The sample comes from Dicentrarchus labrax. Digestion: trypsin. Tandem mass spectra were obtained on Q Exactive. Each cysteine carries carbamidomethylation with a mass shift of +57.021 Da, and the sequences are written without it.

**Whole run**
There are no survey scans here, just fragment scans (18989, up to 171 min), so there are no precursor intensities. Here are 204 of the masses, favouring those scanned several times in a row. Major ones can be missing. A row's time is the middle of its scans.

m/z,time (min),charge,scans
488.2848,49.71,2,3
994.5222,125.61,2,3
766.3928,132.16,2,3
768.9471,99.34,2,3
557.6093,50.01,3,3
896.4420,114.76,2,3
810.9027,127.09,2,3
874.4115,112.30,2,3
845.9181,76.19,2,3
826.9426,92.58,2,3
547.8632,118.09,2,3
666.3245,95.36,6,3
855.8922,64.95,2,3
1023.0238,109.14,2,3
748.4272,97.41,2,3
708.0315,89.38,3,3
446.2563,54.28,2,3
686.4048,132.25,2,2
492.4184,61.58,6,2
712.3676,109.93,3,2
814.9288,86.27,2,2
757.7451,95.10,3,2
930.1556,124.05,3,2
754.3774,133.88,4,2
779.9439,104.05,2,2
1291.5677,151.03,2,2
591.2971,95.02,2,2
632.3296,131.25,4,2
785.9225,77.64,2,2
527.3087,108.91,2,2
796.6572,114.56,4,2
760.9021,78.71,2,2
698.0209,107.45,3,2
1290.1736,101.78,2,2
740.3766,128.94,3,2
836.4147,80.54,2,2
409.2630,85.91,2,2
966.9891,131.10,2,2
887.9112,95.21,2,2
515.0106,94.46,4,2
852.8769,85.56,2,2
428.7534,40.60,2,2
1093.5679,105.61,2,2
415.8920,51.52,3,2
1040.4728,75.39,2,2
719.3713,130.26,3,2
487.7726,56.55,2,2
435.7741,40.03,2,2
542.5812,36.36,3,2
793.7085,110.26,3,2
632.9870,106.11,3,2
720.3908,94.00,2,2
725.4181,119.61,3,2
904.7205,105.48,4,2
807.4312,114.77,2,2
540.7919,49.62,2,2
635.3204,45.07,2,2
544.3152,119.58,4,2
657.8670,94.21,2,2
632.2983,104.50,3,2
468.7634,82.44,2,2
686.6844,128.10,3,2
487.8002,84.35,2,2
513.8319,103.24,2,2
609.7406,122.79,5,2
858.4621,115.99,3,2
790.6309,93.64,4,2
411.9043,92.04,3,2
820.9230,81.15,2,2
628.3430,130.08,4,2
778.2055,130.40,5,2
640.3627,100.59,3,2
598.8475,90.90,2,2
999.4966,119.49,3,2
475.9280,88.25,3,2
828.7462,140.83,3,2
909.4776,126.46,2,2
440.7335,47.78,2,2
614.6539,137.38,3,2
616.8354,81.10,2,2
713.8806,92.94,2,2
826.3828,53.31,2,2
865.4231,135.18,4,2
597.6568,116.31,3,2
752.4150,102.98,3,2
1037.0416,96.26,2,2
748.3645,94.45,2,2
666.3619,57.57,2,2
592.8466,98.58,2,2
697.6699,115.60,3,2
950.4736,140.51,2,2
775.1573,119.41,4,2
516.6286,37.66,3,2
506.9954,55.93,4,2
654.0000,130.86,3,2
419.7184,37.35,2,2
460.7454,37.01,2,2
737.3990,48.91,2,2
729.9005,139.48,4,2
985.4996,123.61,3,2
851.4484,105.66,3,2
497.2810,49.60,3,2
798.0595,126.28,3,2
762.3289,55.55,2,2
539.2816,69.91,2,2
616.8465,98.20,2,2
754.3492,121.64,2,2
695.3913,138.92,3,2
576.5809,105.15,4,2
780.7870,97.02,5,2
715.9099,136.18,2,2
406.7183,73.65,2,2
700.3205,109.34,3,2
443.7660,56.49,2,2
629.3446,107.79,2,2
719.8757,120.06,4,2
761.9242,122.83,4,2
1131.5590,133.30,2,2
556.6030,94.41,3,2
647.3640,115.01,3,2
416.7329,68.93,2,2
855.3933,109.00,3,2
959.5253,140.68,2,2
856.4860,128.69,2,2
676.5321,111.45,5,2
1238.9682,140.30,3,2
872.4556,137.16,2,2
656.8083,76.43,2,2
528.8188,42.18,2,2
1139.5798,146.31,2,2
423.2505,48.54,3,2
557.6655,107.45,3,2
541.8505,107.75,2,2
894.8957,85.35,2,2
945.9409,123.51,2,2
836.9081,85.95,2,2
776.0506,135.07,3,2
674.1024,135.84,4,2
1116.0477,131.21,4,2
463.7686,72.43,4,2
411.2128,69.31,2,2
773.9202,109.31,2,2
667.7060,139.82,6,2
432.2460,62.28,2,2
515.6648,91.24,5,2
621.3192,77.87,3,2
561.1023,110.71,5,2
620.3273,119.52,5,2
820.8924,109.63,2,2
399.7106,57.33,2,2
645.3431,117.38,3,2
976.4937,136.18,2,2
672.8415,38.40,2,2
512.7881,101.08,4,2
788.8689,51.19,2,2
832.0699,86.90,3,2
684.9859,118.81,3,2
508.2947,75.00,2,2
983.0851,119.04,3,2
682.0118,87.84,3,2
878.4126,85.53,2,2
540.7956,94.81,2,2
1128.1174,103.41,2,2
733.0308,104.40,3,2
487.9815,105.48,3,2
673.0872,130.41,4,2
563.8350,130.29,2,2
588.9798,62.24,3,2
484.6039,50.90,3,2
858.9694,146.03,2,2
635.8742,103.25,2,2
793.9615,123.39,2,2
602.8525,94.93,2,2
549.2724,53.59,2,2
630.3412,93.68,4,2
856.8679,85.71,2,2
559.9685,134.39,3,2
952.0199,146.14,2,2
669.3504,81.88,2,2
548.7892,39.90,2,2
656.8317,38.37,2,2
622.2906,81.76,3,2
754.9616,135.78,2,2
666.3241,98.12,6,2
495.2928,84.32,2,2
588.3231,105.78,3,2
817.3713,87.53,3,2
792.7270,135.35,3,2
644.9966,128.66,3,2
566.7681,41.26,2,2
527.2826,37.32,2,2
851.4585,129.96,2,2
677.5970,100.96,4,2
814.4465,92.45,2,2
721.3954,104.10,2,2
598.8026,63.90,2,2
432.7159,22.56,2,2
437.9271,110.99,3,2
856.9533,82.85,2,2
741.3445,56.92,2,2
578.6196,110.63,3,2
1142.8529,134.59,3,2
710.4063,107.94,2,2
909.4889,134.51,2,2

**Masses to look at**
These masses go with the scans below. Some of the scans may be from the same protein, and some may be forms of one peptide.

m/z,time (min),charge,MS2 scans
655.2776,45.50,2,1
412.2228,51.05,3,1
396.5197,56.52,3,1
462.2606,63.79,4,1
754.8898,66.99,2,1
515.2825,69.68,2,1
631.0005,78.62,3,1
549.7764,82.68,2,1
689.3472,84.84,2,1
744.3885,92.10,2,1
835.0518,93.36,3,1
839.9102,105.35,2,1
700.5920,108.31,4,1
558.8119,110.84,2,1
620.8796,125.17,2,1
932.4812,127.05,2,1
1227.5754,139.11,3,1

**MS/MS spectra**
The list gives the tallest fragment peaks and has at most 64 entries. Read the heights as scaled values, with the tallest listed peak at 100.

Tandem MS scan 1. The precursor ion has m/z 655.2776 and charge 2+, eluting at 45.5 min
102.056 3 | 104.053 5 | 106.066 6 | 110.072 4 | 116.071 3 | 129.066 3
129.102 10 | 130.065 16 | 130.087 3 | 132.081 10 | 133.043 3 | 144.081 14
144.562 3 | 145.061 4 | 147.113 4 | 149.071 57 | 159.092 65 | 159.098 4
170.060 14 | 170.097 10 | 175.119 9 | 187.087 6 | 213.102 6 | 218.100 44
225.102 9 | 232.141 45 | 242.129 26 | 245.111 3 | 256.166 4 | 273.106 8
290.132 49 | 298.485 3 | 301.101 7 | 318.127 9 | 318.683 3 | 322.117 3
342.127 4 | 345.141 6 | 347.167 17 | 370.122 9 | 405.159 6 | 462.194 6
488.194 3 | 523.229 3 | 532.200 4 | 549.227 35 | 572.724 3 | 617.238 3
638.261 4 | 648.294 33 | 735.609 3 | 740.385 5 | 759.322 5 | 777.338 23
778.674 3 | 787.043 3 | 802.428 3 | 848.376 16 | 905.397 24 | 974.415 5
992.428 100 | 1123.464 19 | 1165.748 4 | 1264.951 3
Putative peptide: WMSGAEVSDDGR [very high, 99%]
Fragment ions:
y1	175.119
y2	232.141
y3	347.167
y4	462.194
y5	549.227
y6	648.294
y7	777.338
y9	905.397
y10	992.428
y11	1123.464
b2	318.127
b3	405.159
y5-NH3	532.200
y7-H2O	759.322
y10-H2O	974.415
a2	290.132
internal-GA	129.066
internal-SG	145.061
internal-SGAE	345.141
imm E	102.056
imm M	104.053
imm W	159.092

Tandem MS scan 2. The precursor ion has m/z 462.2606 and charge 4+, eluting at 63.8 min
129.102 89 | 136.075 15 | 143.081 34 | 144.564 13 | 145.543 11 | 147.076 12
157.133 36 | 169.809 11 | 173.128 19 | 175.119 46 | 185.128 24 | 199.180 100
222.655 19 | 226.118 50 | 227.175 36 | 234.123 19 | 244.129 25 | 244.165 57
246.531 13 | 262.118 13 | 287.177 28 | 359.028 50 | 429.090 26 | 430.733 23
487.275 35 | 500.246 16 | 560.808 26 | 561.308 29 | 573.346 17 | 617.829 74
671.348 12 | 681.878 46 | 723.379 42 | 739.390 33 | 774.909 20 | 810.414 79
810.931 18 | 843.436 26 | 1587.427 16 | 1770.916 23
Putative peptide: ILAADKNFITADELRR [very high, 99%]
Fragment ions:
y1	175.119
y3^2+	222.655
y4	573.346
y4^2+	287.177
y7^2+	430.733
y8^2+	487.275
y9^2+	560.808
y10^2+	617.829
y11^2+	681.878
y12^2+	739.390
y13^2+	774.909
b2	227.175
y5-NH3	671.348
y7-NH3	843.436
a2	199.180
internal-AA	143.081
internal-LA-CO	157.133
internal-LA	185.128
internal-NF-CO	234.123
internal-DK	244.129
internal-NF	262.118
y9^2+ 13C	561.308

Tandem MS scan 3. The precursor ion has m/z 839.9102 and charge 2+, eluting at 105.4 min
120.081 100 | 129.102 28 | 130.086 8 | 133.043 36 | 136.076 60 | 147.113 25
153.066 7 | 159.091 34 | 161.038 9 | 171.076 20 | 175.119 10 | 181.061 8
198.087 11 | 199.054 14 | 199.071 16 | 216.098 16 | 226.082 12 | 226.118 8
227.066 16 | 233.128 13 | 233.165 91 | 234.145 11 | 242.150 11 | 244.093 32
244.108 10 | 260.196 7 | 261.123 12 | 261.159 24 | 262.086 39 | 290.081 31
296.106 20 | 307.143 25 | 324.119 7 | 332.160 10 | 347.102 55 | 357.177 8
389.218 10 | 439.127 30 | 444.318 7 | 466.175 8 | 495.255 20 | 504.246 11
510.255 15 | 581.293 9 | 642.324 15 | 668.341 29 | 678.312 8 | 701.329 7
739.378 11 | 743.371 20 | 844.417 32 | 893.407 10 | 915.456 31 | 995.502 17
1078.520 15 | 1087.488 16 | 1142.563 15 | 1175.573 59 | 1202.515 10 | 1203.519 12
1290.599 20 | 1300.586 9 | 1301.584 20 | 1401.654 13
Putative peptide: FIQDPYATTFGGFSK [very high, 99%]
Fragment ions:
y1	147.113
y2	234.145
y5	495.255
y6	642.324
y7	743.371
y8	844.417
y9	915.456
y10	1078.520
y11	1175.573
y12	1290.599
b2	261.159
b3	389.218
b4	504.246
y1-H2O	129.102
y1-NH3	130.086
a2	233.165
internal-QD-CO	216.098
internal-PY-CO	233.128
internal-IQ	242.150
internal-QD	244.093
internal-PY	261.123
internal-PYA	332.160
internal-IQD	357.177
imm F	120.081
imm Y	136.076

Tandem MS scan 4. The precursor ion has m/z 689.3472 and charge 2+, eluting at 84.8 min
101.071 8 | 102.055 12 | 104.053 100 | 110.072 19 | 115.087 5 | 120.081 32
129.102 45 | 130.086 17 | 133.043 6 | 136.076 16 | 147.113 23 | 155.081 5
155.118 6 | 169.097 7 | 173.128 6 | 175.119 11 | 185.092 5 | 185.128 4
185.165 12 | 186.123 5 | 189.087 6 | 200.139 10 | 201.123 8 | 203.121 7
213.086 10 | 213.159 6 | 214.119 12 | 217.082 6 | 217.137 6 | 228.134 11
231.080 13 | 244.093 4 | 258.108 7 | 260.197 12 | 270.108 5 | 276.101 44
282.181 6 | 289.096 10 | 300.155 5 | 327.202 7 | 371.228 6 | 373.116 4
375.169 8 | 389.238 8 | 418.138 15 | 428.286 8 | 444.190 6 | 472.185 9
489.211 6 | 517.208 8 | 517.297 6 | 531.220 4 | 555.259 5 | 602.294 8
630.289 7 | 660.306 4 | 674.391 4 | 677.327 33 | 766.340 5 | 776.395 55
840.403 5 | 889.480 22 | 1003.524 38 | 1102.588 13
Putative peptide: SGMVNIVCQELK [very high, 99%]
Fragment ions:
y1	147.113
y2	260.197
y3	389.238
y4	517.297
y5	677.327
y6	776.395
y7	889.480
y8	1003.524
y9	1102.588
b3	276.101
b4	375.169
b5	489.211
b6	602.294
y1-H2O	129.102
y1-NH3	130.086
y3-H2O	371.228
y5-NH3	660.306
b5-NH3	472.185
internal-IV-CO	185.165
internal-VN-CO	186.123
internal-NI-CO	200.139
internal-IV	213.159
internal-VN	214.119
internal-NI	228.134
internal-QE	258.108
internal-CQ	289.096
internal-VNI	327.202
internal-CQE	418.138
internal-VCQE	517.208
internal-CQEL	531.220
imm Q	101.071
imm E	102.055
imm M	104.053
imm C(cam)	133.043

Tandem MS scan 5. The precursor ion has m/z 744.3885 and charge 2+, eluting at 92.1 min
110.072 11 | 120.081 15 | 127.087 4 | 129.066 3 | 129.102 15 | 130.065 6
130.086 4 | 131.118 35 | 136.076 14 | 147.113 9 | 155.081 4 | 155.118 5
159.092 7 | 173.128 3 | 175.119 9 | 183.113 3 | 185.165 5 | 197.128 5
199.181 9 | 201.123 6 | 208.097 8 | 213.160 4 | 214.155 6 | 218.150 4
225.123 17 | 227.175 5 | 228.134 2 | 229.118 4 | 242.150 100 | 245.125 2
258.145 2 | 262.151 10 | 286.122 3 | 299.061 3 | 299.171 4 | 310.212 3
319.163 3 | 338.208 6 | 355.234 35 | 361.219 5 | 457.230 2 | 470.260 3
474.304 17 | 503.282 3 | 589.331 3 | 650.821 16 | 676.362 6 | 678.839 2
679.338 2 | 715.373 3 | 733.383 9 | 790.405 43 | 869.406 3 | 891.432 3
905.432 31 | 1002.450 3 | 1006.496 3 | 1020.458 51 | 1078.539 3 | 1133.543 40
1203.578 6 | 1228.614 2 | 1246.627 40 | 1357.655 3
Putative peptide: LQLLDDGGSDLVSR [very high, 99%]
Fragment ions:
y1	175.119
y2	262.151
y3	361.219
y4	474.304
y5	589.331
y6	676.362
y7	733.383
y8	790.405
y9	905.432
y10	1020.458
y11	1133.543
y12	1246.627
b2	242.150
b3	355.234
y2-NH3	245.125
y7-H2O	715.373
y10-H2O	1002.450
y12-H2O	1228.614
y13-NH3	1357.655
y13-H2O^2+	678.839
y13-NH3^2+	679.338
b2-NH3	225.123
b3-NH3	338.208
a2	214.155
internal-LV-CO	185.165
internal-LL-CO	199.181
internal-LD-CO	201.123
internal-LV	213.160
internal-LL	227.175
internal-LD	229.118
internal-LLDD	457.230
internal-QLLD	470.260

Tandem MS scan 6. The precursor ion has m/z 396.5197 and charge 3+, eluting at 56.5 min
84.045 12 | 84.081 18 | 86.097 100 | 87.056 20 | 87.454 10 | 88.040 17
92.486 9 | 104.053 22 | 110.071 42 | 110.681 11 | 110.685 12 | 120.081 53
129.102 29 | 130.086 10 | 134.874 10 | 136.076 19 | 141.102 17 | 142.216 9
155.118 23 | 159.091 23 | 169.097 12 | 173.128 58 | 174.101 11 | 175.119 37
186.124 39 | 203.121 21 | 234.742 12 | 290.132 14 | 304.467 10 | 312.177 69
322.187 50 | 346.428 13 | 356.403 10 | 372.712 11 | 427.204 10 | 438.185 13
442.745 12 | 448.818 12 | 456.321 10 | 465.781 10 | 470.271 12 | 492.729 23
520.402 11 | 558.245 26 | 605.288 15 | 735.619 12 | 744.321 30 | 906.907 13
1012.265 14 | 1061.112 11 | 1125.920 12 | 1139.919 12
Putative peptide: NVVMWMDHR [very high, 99%]
Fragment ions:
y1	175.119
y2	312.177
y3	427.204
y4	558.245
y5	744.321
y6^2+	438.185
a1	87.056
a2	186.124
imm D	88.040
imm M	104.053
imm H	110.071
imm W	159.091

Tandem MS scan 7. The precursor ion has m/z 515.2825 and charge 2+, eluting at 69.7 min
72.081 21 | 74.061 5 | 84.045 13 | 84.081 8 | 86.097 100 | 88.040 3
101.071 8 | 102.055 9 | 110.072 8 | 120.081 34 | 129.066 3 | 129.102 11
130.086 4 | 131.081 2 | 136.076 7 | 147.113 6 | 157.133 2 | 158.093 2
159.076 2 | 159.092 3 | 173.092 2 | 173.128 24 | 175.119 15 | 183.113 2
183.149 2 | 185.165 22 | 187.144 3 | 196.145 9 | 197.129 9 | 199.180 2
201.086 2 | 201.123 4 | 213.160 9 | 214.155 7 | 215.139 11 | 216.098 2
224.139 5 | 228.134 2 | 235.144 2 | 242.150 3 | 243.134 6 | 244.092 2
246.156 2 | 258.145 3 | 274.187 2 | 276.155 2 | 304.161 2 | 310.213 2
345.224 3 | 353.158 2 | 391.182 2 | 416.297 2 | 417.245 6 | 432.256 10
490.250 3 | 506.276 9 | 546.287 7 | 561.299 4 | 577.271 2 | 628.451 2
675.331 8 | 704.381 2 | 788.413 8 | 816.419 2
Putative peptide: QLIEELER [low, 50%] or QLLEELER [low, 50%]
Fragment ions (best match):
y1	175.119
y2	304.161
y3	417.245
y4	546.287
y5	675.331
y6	788.413
b2	242.150
y1-NH3	158.093
b2-H2O	224.139
a1	101.071
a2	214.155
precursor-H2O^2+	506.276
imm E-H2O	84.045
imm L/I	86.097
imm E	102.055

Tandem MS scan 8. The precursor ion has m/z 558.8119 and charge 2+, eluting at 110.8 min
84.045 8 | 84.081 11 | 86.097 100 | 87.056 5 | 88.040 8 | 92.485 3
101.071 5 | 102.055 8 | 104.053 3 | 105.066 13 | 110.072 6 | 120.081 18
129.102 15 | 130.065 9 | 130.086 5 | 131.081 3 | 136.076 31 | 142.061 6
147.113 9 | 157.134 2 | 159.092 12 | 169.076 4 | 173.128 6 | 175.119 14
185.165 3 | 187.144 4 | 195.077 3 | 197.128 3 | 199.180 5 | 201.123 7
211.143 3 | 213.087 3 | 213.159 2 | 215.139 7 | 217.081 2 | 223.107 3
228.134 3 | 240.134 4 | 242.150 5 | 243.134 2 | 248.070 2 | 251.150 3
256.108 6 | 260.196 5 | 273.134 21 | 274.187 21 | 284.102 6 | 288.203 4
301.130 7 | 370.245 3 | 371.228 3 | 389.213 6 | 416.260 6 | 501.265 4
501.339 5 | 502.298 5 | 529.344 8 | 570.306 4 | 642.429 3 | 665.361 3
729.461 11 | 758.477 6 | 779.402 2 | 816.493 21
Putative peptide: NWSSLLQLR [very high, 99%]
Fragment ions:
y1	175.119
y2	288.203
y3	416.260
y4	529.344
y5	642.429
y6	729.461
y7	816.493
b2	301.130
b2-NH3	284.102
a1	87.056
a2	273.134
internal-SL-CO	173.128
internal-SL	201.123
internal-LQ	242.150
imm Q-NH3	84.045
imm L/I	86.097
imm Q	101.071
imm W	159.092

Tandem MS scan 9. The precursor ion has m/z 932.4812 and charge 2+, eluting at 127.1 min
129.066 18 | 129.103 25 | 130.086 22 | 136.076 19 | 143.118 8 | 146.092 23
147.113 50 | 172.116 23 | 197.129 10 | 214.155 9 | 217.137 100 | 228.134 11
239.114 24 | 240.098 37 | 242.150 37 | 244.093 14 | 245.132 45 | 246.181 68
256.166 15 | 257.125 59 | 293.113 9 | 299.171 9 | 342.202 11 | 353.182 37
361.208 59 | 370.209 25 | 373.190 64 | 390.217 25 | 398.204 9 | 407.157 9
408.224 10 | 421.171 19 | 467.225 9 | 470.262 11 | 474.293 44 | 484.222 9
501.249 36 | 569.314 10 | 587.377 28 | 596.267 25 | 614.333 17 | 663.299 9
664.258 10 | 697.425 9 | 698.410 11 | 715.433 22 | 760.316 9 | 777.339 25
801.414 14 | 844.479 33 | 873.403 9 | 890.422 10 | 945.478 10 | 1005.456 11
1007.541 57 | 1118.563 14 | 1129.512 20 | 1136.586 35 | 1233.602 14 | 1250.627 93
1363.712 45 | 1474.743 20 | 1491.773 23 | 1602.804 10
Putative peptide: MLQQLNEYEQLLDVK [very high, 99%]
Fragment ions:
y1	147.113
y2	246.181
y3	361.208
y4	474.293
y5	587.377
y6	715.433
y7	844.479
y8	1007.541
y9	1136.586
y10	1250.627
y11	1363.712
y12	1491.773
b2	245.132
b3	373.190
b4	501.249
b5	614.333
y1-H2O	129.103
y1-NH3	130.086
y6-H2O	697.425
y6-NH3	698.410
y9-H2O	1118.563
y10-NH3	1233.602
y12-NH3	1474.743
y13-NH3	1602.804
y13-H2O^2+	801.414
b4-NH3	484.222
a2	217.137
internal-LQ-CO	214.155
internal-LN	228.134
internal-LQ	242.150
internal-NE	244.093
internal-QQ	257.125
internal-EY	293.113
internal-LLD	342.202
internal-LQQ	370.209
internal-NEY	407.157
internal-YEQ	421.171
internal-QLLD	470.262
imm Y	136.076

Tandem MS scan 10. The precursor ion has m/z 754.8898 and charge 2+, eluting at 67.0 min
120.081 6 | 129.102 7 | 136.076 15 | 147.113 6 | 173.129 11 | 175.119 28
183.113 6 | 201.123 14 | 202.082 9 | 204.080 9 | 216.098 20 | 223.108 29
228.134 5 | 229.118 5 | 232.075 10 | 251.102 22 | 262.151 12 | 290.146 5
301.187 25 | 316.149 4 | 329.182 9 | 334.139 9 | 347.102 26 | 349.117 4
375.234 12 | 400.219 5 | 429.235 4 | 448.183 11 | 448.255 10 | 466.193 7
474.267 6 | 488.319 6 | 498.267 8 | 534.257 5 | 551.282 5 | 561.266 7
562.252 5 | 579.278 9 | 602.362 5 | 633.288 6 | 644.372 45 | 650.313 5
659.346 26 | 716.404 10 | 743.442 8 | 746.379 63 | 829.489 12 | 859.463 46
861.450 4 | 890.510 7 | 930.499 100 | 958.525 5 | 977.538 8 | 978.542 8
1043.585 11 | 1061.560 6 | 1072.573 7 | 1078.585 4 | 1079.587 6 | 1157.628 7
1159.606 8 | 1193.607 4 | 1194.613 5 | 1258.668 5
Putative peptide: SYTNIAISGQAIDR [very high, 99%]
Fragment ions:
y1	175.119
y2	290.146
y4	474.267
y6	659.346
y7	746.379
y8	859.463
y9	930.499
y10	1043.585
y11	1157.628
y12	1258.668
b2	251.102
b4	466.193
b5	579.278
b6	650.313
b3-H2O	334.139
b4-H2O	448.183
b5-H2O	561.266
b5-NH3	562.252
b6-NH3	633.288
a2	223.108
a5	551.282
internal-IS-CO	173.129
internal-IS-H2O	183.113
internal-IS	201.123
internal-TN	216.098
internal-NI	228.134
internal-ID	229.118
internal-TNI	329.182
internal-TNIA	400.219
imm Y	136.076

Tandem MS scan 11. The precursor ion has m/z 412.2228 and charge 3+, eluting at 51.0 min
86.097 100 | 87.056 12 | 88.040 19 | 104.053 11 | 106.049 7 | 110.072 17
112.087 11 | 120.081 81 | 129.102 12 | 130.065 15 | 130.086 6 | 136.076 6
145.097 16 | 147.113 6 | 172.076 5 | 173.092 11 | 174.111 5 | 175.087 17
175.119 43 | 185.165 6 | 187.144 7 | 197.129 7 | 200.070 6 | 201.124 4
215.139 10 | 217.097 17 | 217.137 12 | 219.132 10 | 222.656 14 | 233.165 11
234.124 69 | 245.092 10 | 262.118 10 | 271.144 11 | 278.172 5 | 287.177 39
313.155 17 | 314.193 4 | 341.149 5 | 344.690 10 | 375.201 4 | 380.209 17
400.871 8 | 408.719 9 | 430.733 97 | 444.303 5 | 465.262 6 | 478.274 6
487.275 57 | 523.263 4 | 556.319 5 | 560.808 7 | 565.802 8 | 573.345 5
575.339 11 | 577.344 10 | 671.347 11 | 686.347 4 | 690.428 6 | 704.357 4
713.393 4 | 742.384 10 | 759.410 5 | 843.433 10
Against scan 2, the neutral mass is about 611.37 Da lighter. The peaks in common include scan 2's y1, y3^2+, y4, y4^2+, y7^2+, y8^2+ and y9^2+.
Putative peptide: NFITADELRR [very high, 99%]
Fragment ions:
y1	175.119
y3	444.303
y3^2+	222.656
y4	573.345
y4^2+	287.177
y5^2+	344.690
y6	759.410
y6^2+	380.209
y7^2+	430.733
y8^2+	487.275
y9^2+	560.808
b2	262.118
b3	375.201
y2-NH3	314.193
y4-NH3	556.319
y4-H2O^2+	278.172
y5-NH3	671.347
y6-NH3	742.384
y7-NH3	843.433
y8-H2O^2+	478.274
b2-NH3	245.092
a1	87.056
a2	234.124
internal-TA-CO	145.097
internal-TA	173.092
internal-IT-CO	187.144
internal-IT-H2O	197.129
internal-IT	215.139
imm L/I	86.097
imm D	88.040
imm R-NH3	112.087
imm F	120.081

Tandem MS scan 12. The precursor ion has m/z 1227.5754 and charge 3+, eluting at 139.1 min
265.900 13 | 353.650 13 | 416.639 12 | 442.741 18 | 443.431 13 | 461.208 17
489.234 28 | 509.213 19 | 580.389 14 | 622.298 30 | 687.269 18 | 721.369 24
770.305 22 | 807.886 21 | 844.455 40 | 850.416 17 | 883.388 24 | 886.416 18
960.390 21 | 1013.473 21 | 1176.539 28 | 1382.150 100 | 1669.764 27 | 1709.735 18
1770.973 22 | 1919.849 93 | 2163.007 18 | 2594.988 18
Putative peptide: TMIDNETLPVEYLGGKPLCMNQYYEVLSSCR [high, 90%]
Fragment ions:
y4	509.213
y5	622.298
y6	721.369
y7	850.416
y8	1013.473
y9	1176.539
y15	1919.849
y23^2+	1382.150
b4	461.208
b6-NH3	687.269
internal-PVEY	489.234

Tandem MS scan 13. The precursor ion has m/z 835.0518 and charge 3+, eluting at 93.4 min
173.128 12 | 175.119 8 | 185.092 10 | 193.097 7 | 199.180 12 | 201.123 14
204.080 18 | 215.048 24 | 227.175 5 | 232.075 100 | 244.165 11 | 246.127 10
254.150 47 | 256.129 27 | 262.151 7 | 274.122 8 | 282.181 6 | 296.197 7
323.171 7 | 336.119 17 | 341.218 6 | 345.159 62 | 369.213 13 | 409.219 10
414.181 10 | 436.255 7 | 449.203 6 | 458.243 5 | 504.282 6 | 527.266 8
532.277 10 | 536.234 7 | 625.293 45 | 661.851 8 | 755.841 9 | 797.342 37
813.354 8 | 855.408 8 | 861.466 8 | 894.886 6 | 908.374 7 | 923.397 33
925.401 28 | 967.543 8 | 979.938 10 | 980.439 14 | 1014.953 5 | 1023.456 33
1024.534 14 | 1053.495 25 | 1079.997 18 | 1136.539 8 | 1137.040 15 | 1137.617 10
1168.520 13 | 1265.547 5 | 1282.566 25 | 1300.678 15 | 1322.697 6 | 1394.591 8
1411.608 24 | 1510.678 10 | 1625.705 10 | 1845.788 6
Putative peptide: ACLISLGYDVENDKQGDSEFSR [very high, 99%]
Fragment ions:
y1	175.119
y2	262.151
y3	409.219
y5	625.293
y7	797.342
y8	925.401
y9	1053.495
y10	1168.520
y11	1282.566
y12	1411.608
y13	1510.678
y13^2+	755.841
y14	1625.705
y14^2+	813.354
y15^2+	894.886
y16	1845.788
y16^2+	923.397
y17^2+	979.938
y18^2+	1023.456
y19^2+	1079.997
y20^2+	1136.539
b2	232.075
b3	345.159
b4	458.243
y8-NH3	908.374
y11-NH3	1265.547
y12-NH3	1394.591
b5-H2O	527.266
a2	204.080
internal-IS-CO	173.128
internal-LI-CO	199.180
internal-IS	201.123
internal-LI	227.175
internal-CL-CO	246.127
internal-CL	274.122
internal-GYD	336.119
internal-LGYD	449.203
y17^2+ 13C	980.439
y20^2+ 13C	1137.040
Likely co-fragmented peptide: SPALYIYTSGTTGLPK (2+), giving b2 185.092, y2 244.165, b3 256.129, b4 369.213, b5 532.277, y9 861.466, y10 1024.534, y11 1137.617, y12 1300.678

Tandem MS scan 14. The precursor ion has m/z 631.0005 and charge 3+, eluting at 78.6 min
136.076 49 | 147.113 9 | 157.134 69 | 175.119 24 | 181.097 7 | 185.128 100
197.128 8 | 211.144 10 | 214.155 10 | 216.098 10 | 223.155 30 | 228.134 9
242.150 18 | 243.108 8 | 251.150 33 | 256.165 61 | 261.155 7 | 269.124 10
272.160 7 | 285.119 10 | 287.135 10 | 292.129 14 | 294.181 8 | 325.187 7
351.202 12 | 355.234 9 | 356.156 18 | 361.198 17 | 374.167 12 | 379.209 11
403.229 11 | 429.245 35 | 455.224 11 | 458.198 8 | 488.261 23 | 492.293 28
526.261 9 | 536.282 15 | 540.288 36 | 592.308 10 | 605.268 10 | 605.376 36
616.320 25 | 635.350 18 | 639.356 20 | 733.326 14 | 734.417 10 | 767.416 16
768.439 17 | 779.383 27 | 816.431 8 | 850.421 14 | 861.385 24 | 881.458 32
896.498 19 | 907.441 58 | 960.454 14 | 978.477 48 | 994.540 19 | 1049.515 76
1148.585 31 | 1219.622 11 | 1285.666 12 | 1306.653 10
Putative peptide: no confident match

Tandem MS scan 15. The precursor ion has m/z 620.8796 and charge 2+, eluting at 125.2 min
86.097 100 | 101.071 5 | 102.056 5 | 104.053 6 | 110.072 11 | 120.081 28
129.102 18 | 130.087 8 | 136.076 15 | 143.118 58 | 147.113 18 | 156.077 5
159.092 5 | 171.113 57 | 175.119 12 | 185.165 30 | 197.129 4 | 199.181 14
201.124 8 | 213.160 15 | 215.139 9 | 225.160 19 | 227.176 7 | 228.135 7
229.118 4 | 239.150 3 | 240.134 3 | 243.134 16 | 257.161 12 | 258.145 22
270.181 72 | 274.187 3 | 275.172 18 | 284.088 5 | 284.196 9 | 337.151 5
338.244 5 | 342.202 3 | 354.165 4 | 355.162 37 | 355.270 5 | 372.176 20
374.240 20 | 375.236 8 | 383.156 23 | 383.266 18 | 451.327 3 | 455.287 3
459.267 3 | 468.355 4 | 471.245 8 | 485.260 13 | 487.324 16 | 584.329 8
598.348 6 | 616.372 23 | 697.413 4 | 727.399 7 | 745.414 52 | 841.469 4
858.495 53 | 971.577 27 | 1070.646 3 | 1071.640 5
Putative peptide: GIVLLEELVQK [very high, 99%]
Fragment ions:
y1	147.113
y2	275.172
y3	374.240
y4	487.324
y5	616.372
y6	745.414
y7	858.495
y8	971.577
y9	1070.646
b2	171.113
b3	270.181
b4	383.266
y1-H2O	129.102
y1-NH3	130.087
y2-H2O	257.161
y2-NH3	258.145
y6-H2O	727.399
y7-NH3	841.469
a2	143.118
a4	355.270
internal-IV-CO	185.165
internal-LL-CO	199.181
internal-IV	213.160
internal-LE-CO	215.139
internal-LL	227.176
internal-VQ	228.135
internal-LE	243.134
internal-ELV	342.202
internal-LEE-H2O	354.165
internal-LEE	372.176
internal-VLLE	455.287
internal-EELV	471.245
internal-LLEE	485.260
imm L/I	86.097
imm Q	101.071
imm E	102.056

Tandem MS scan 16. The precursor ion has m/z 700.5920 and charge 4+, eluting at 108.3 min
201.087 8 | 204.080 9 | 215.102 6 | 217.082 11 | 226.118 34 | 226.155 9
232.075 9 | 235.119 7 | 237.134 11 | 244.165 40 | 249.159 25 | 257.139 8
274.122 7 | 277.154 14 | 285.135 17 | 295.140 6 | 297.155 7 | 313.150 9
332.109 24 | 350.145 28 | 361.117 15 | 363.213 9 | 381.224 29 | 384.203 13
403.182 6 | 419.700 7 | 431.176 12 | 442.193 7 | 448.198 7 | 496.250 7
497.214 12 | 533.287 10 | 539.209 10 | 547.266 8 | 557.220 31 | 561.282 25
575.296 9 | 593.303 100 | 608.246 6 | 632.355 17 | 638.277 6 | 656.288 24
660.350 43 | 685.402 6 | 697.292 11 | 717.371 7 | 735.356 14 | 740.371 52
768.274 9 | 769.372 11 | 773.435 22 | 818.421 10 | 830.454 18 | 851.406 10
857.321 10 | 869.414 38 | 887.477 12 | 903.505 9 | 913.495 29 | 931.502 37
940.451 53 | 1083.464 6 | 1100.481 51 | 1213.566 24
Putative peptide: LYFHVLGTPQSEDVLCAEFPDHPK [very high, 99%]
Fragment ions:
y2	244.165
y3	381.224
y4	496.250
y5	593.303
y5^2+	297.155
y6	740.371
y7	869.414
y8	940.451
y9	1100.481
y10	1213.566
b2	277.154
b4	561.282
b5	660.350
b6	773.435
b7	830.454
b8	931.502
y2-H2O	226.155
y3-H2O	363.213
y5-H2O	575.296
y7-H2O	851.406
y9-NH3	1083.464
b8-H2O	913.495
b13-H2O^2+	735.356
a2	249.159
a4	533.287
a5	632.355
a8	903.505
internal-AE	201.087
internal-CA-CO	204.080
internal-DV	215.102
internal-SE	217.082
internal-PQ	226.118
internal-CA	232.075
internal-HP	235.119
internal-HV	237.134
internal-FH-CO	257.139
internal-LC	274.122
internal-FH	285.135
internal-PQS-H2O	295.140
internal-PQS	313.150
internal-SED	332.109
internal-PDH	350.145
internal-CAE	361.117
internal-FHV	384.203
internal-SEDV	431.176
internal-PQSE	442.193
internal-YFH	448.198
internal-FPDH	497.214
internal-YFHV	547.266
internal-PQSED	557.220
internal-PQSEDV	656.288

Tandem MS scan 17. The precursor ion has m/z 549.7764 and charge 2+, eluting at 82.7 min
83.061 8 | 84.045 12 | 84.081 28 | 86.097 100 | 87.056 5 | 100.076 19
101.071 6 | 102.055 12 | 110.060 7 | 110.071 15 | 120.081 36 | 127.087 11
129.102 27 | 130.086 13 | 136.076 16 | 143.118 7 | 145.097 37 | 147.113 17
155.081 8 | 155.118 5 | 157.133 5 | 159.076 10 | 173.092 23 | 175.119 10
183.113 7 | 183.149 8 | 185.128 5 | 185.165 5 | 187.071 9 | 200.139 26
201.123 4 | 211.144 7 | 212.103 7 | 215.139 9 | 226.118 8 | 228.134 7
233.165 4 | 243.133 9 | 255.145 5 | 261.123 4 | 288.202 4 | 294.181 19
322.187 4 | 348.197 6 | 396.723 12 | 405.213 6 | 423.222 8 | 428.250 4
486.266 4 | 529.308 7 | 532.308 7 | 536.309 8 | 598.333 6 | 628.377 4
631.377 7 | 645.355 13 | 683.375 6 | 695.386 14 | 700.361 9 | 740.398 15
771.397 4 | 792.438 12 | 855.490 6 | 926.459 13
Putative peptide: ATGEGFLEFK [very high, 99%]
Fragment ions:
y1	147.113
y2	294.181
y3	423.222
y4	536.309
y5	683.375
y6	740.398
y8	926.459
b2	173.092
y1-H2O	129.102
y1-NH3	130.086
y3-H2O	405.213
b2-H2O	155.081
b3-H2O	212.103
a2	145.097
internal-TG	159.076
internal-GE	187.071
internal-LE-CO	215.139
internal-LE	243.133
imm E-H2O	84.045
imm K-NH3	84.081
imm L/I	86.097
imm E	102.055
imm F	120.081

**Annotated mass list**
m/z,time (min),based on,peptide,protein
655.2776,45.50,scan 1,WMSGAEVSDDGR,prep
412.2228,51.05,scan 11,NFITADELRR,actn4
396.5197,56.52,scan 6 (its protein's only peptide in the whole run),NVVMWMDHR,fggy (rests on one peptide)
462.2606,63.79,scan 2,ILAADKNFITADELRR,actn4
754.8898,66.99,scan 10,SYTNIAISGQAIDR,Carnitine O-acetyltransferase a (A0A8C4F0H7)
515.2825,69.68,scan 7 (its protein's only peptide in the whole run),QLIEELER (I or L uncertain),pdzd7a (rests on one peptide)
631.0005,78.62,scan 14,unknown,-
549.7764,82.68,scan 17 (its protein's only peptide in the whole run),ATGEGFLEFK,cpne1 (rests on one peptide)
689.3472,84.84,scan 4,SGMVNIVCQELK,sec24c
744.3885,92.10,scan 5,LQLLDDGGSDLVSR,TBC1 domain family member 15 (A0A8C4I7T9)
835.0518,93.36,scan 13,ACLISLGYDVENDKQGDSEFSR,actn4
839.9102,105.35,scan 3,FIQDPYATTFGGFSK,TBC1 domain family member 15 (A0A8C4I7T9)
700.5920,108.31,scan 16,LYFHVLGTPQSEDVLCAEFPDHPK,prep
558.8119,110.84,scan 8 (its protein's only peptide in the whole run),NWSSLLQLR,Vacuolar protein sorting-associated protein 13C (A0A8P4GEK0) (rests on one peptide)
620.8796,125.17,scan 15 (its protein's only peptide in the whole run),GIVLLEELVQK,fis1 (rests on one peptide)
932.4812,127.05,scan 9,MLQQLNEYEQLLDVK,lmnb1
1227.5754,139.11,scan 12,TMIDNETLPVEYLGGKPLCMNQYYEVLSSCR,Carnitine O-acetyltransferase a (A0A8C4F0H7)

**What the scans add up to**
- Scans 1 and 16: 2 peptides of Prolyl endopeptidase (prep, A0A8C4HGG4). These scans cover residues 244-279 of its 744 residues.
- Scans 2, 11 and 13: 3 peptides of Actinin alpha 4 (actn4, A0A8C4H868). These scans cover residues 784-805 and 846-861 of its 903 residues.
- Scans 3 and 5: 2 peptides of TBC1 domain family member 15 (A0A8C4I7T9). These scans cover residues 234-262 of its 671 residues.
- Scans 10 and 12: 2 peptides of Carnitine O-acetyltransferase a (A0A8C4F0H7). These scans cover residues 155-185 and 516-529 of its 637 residues.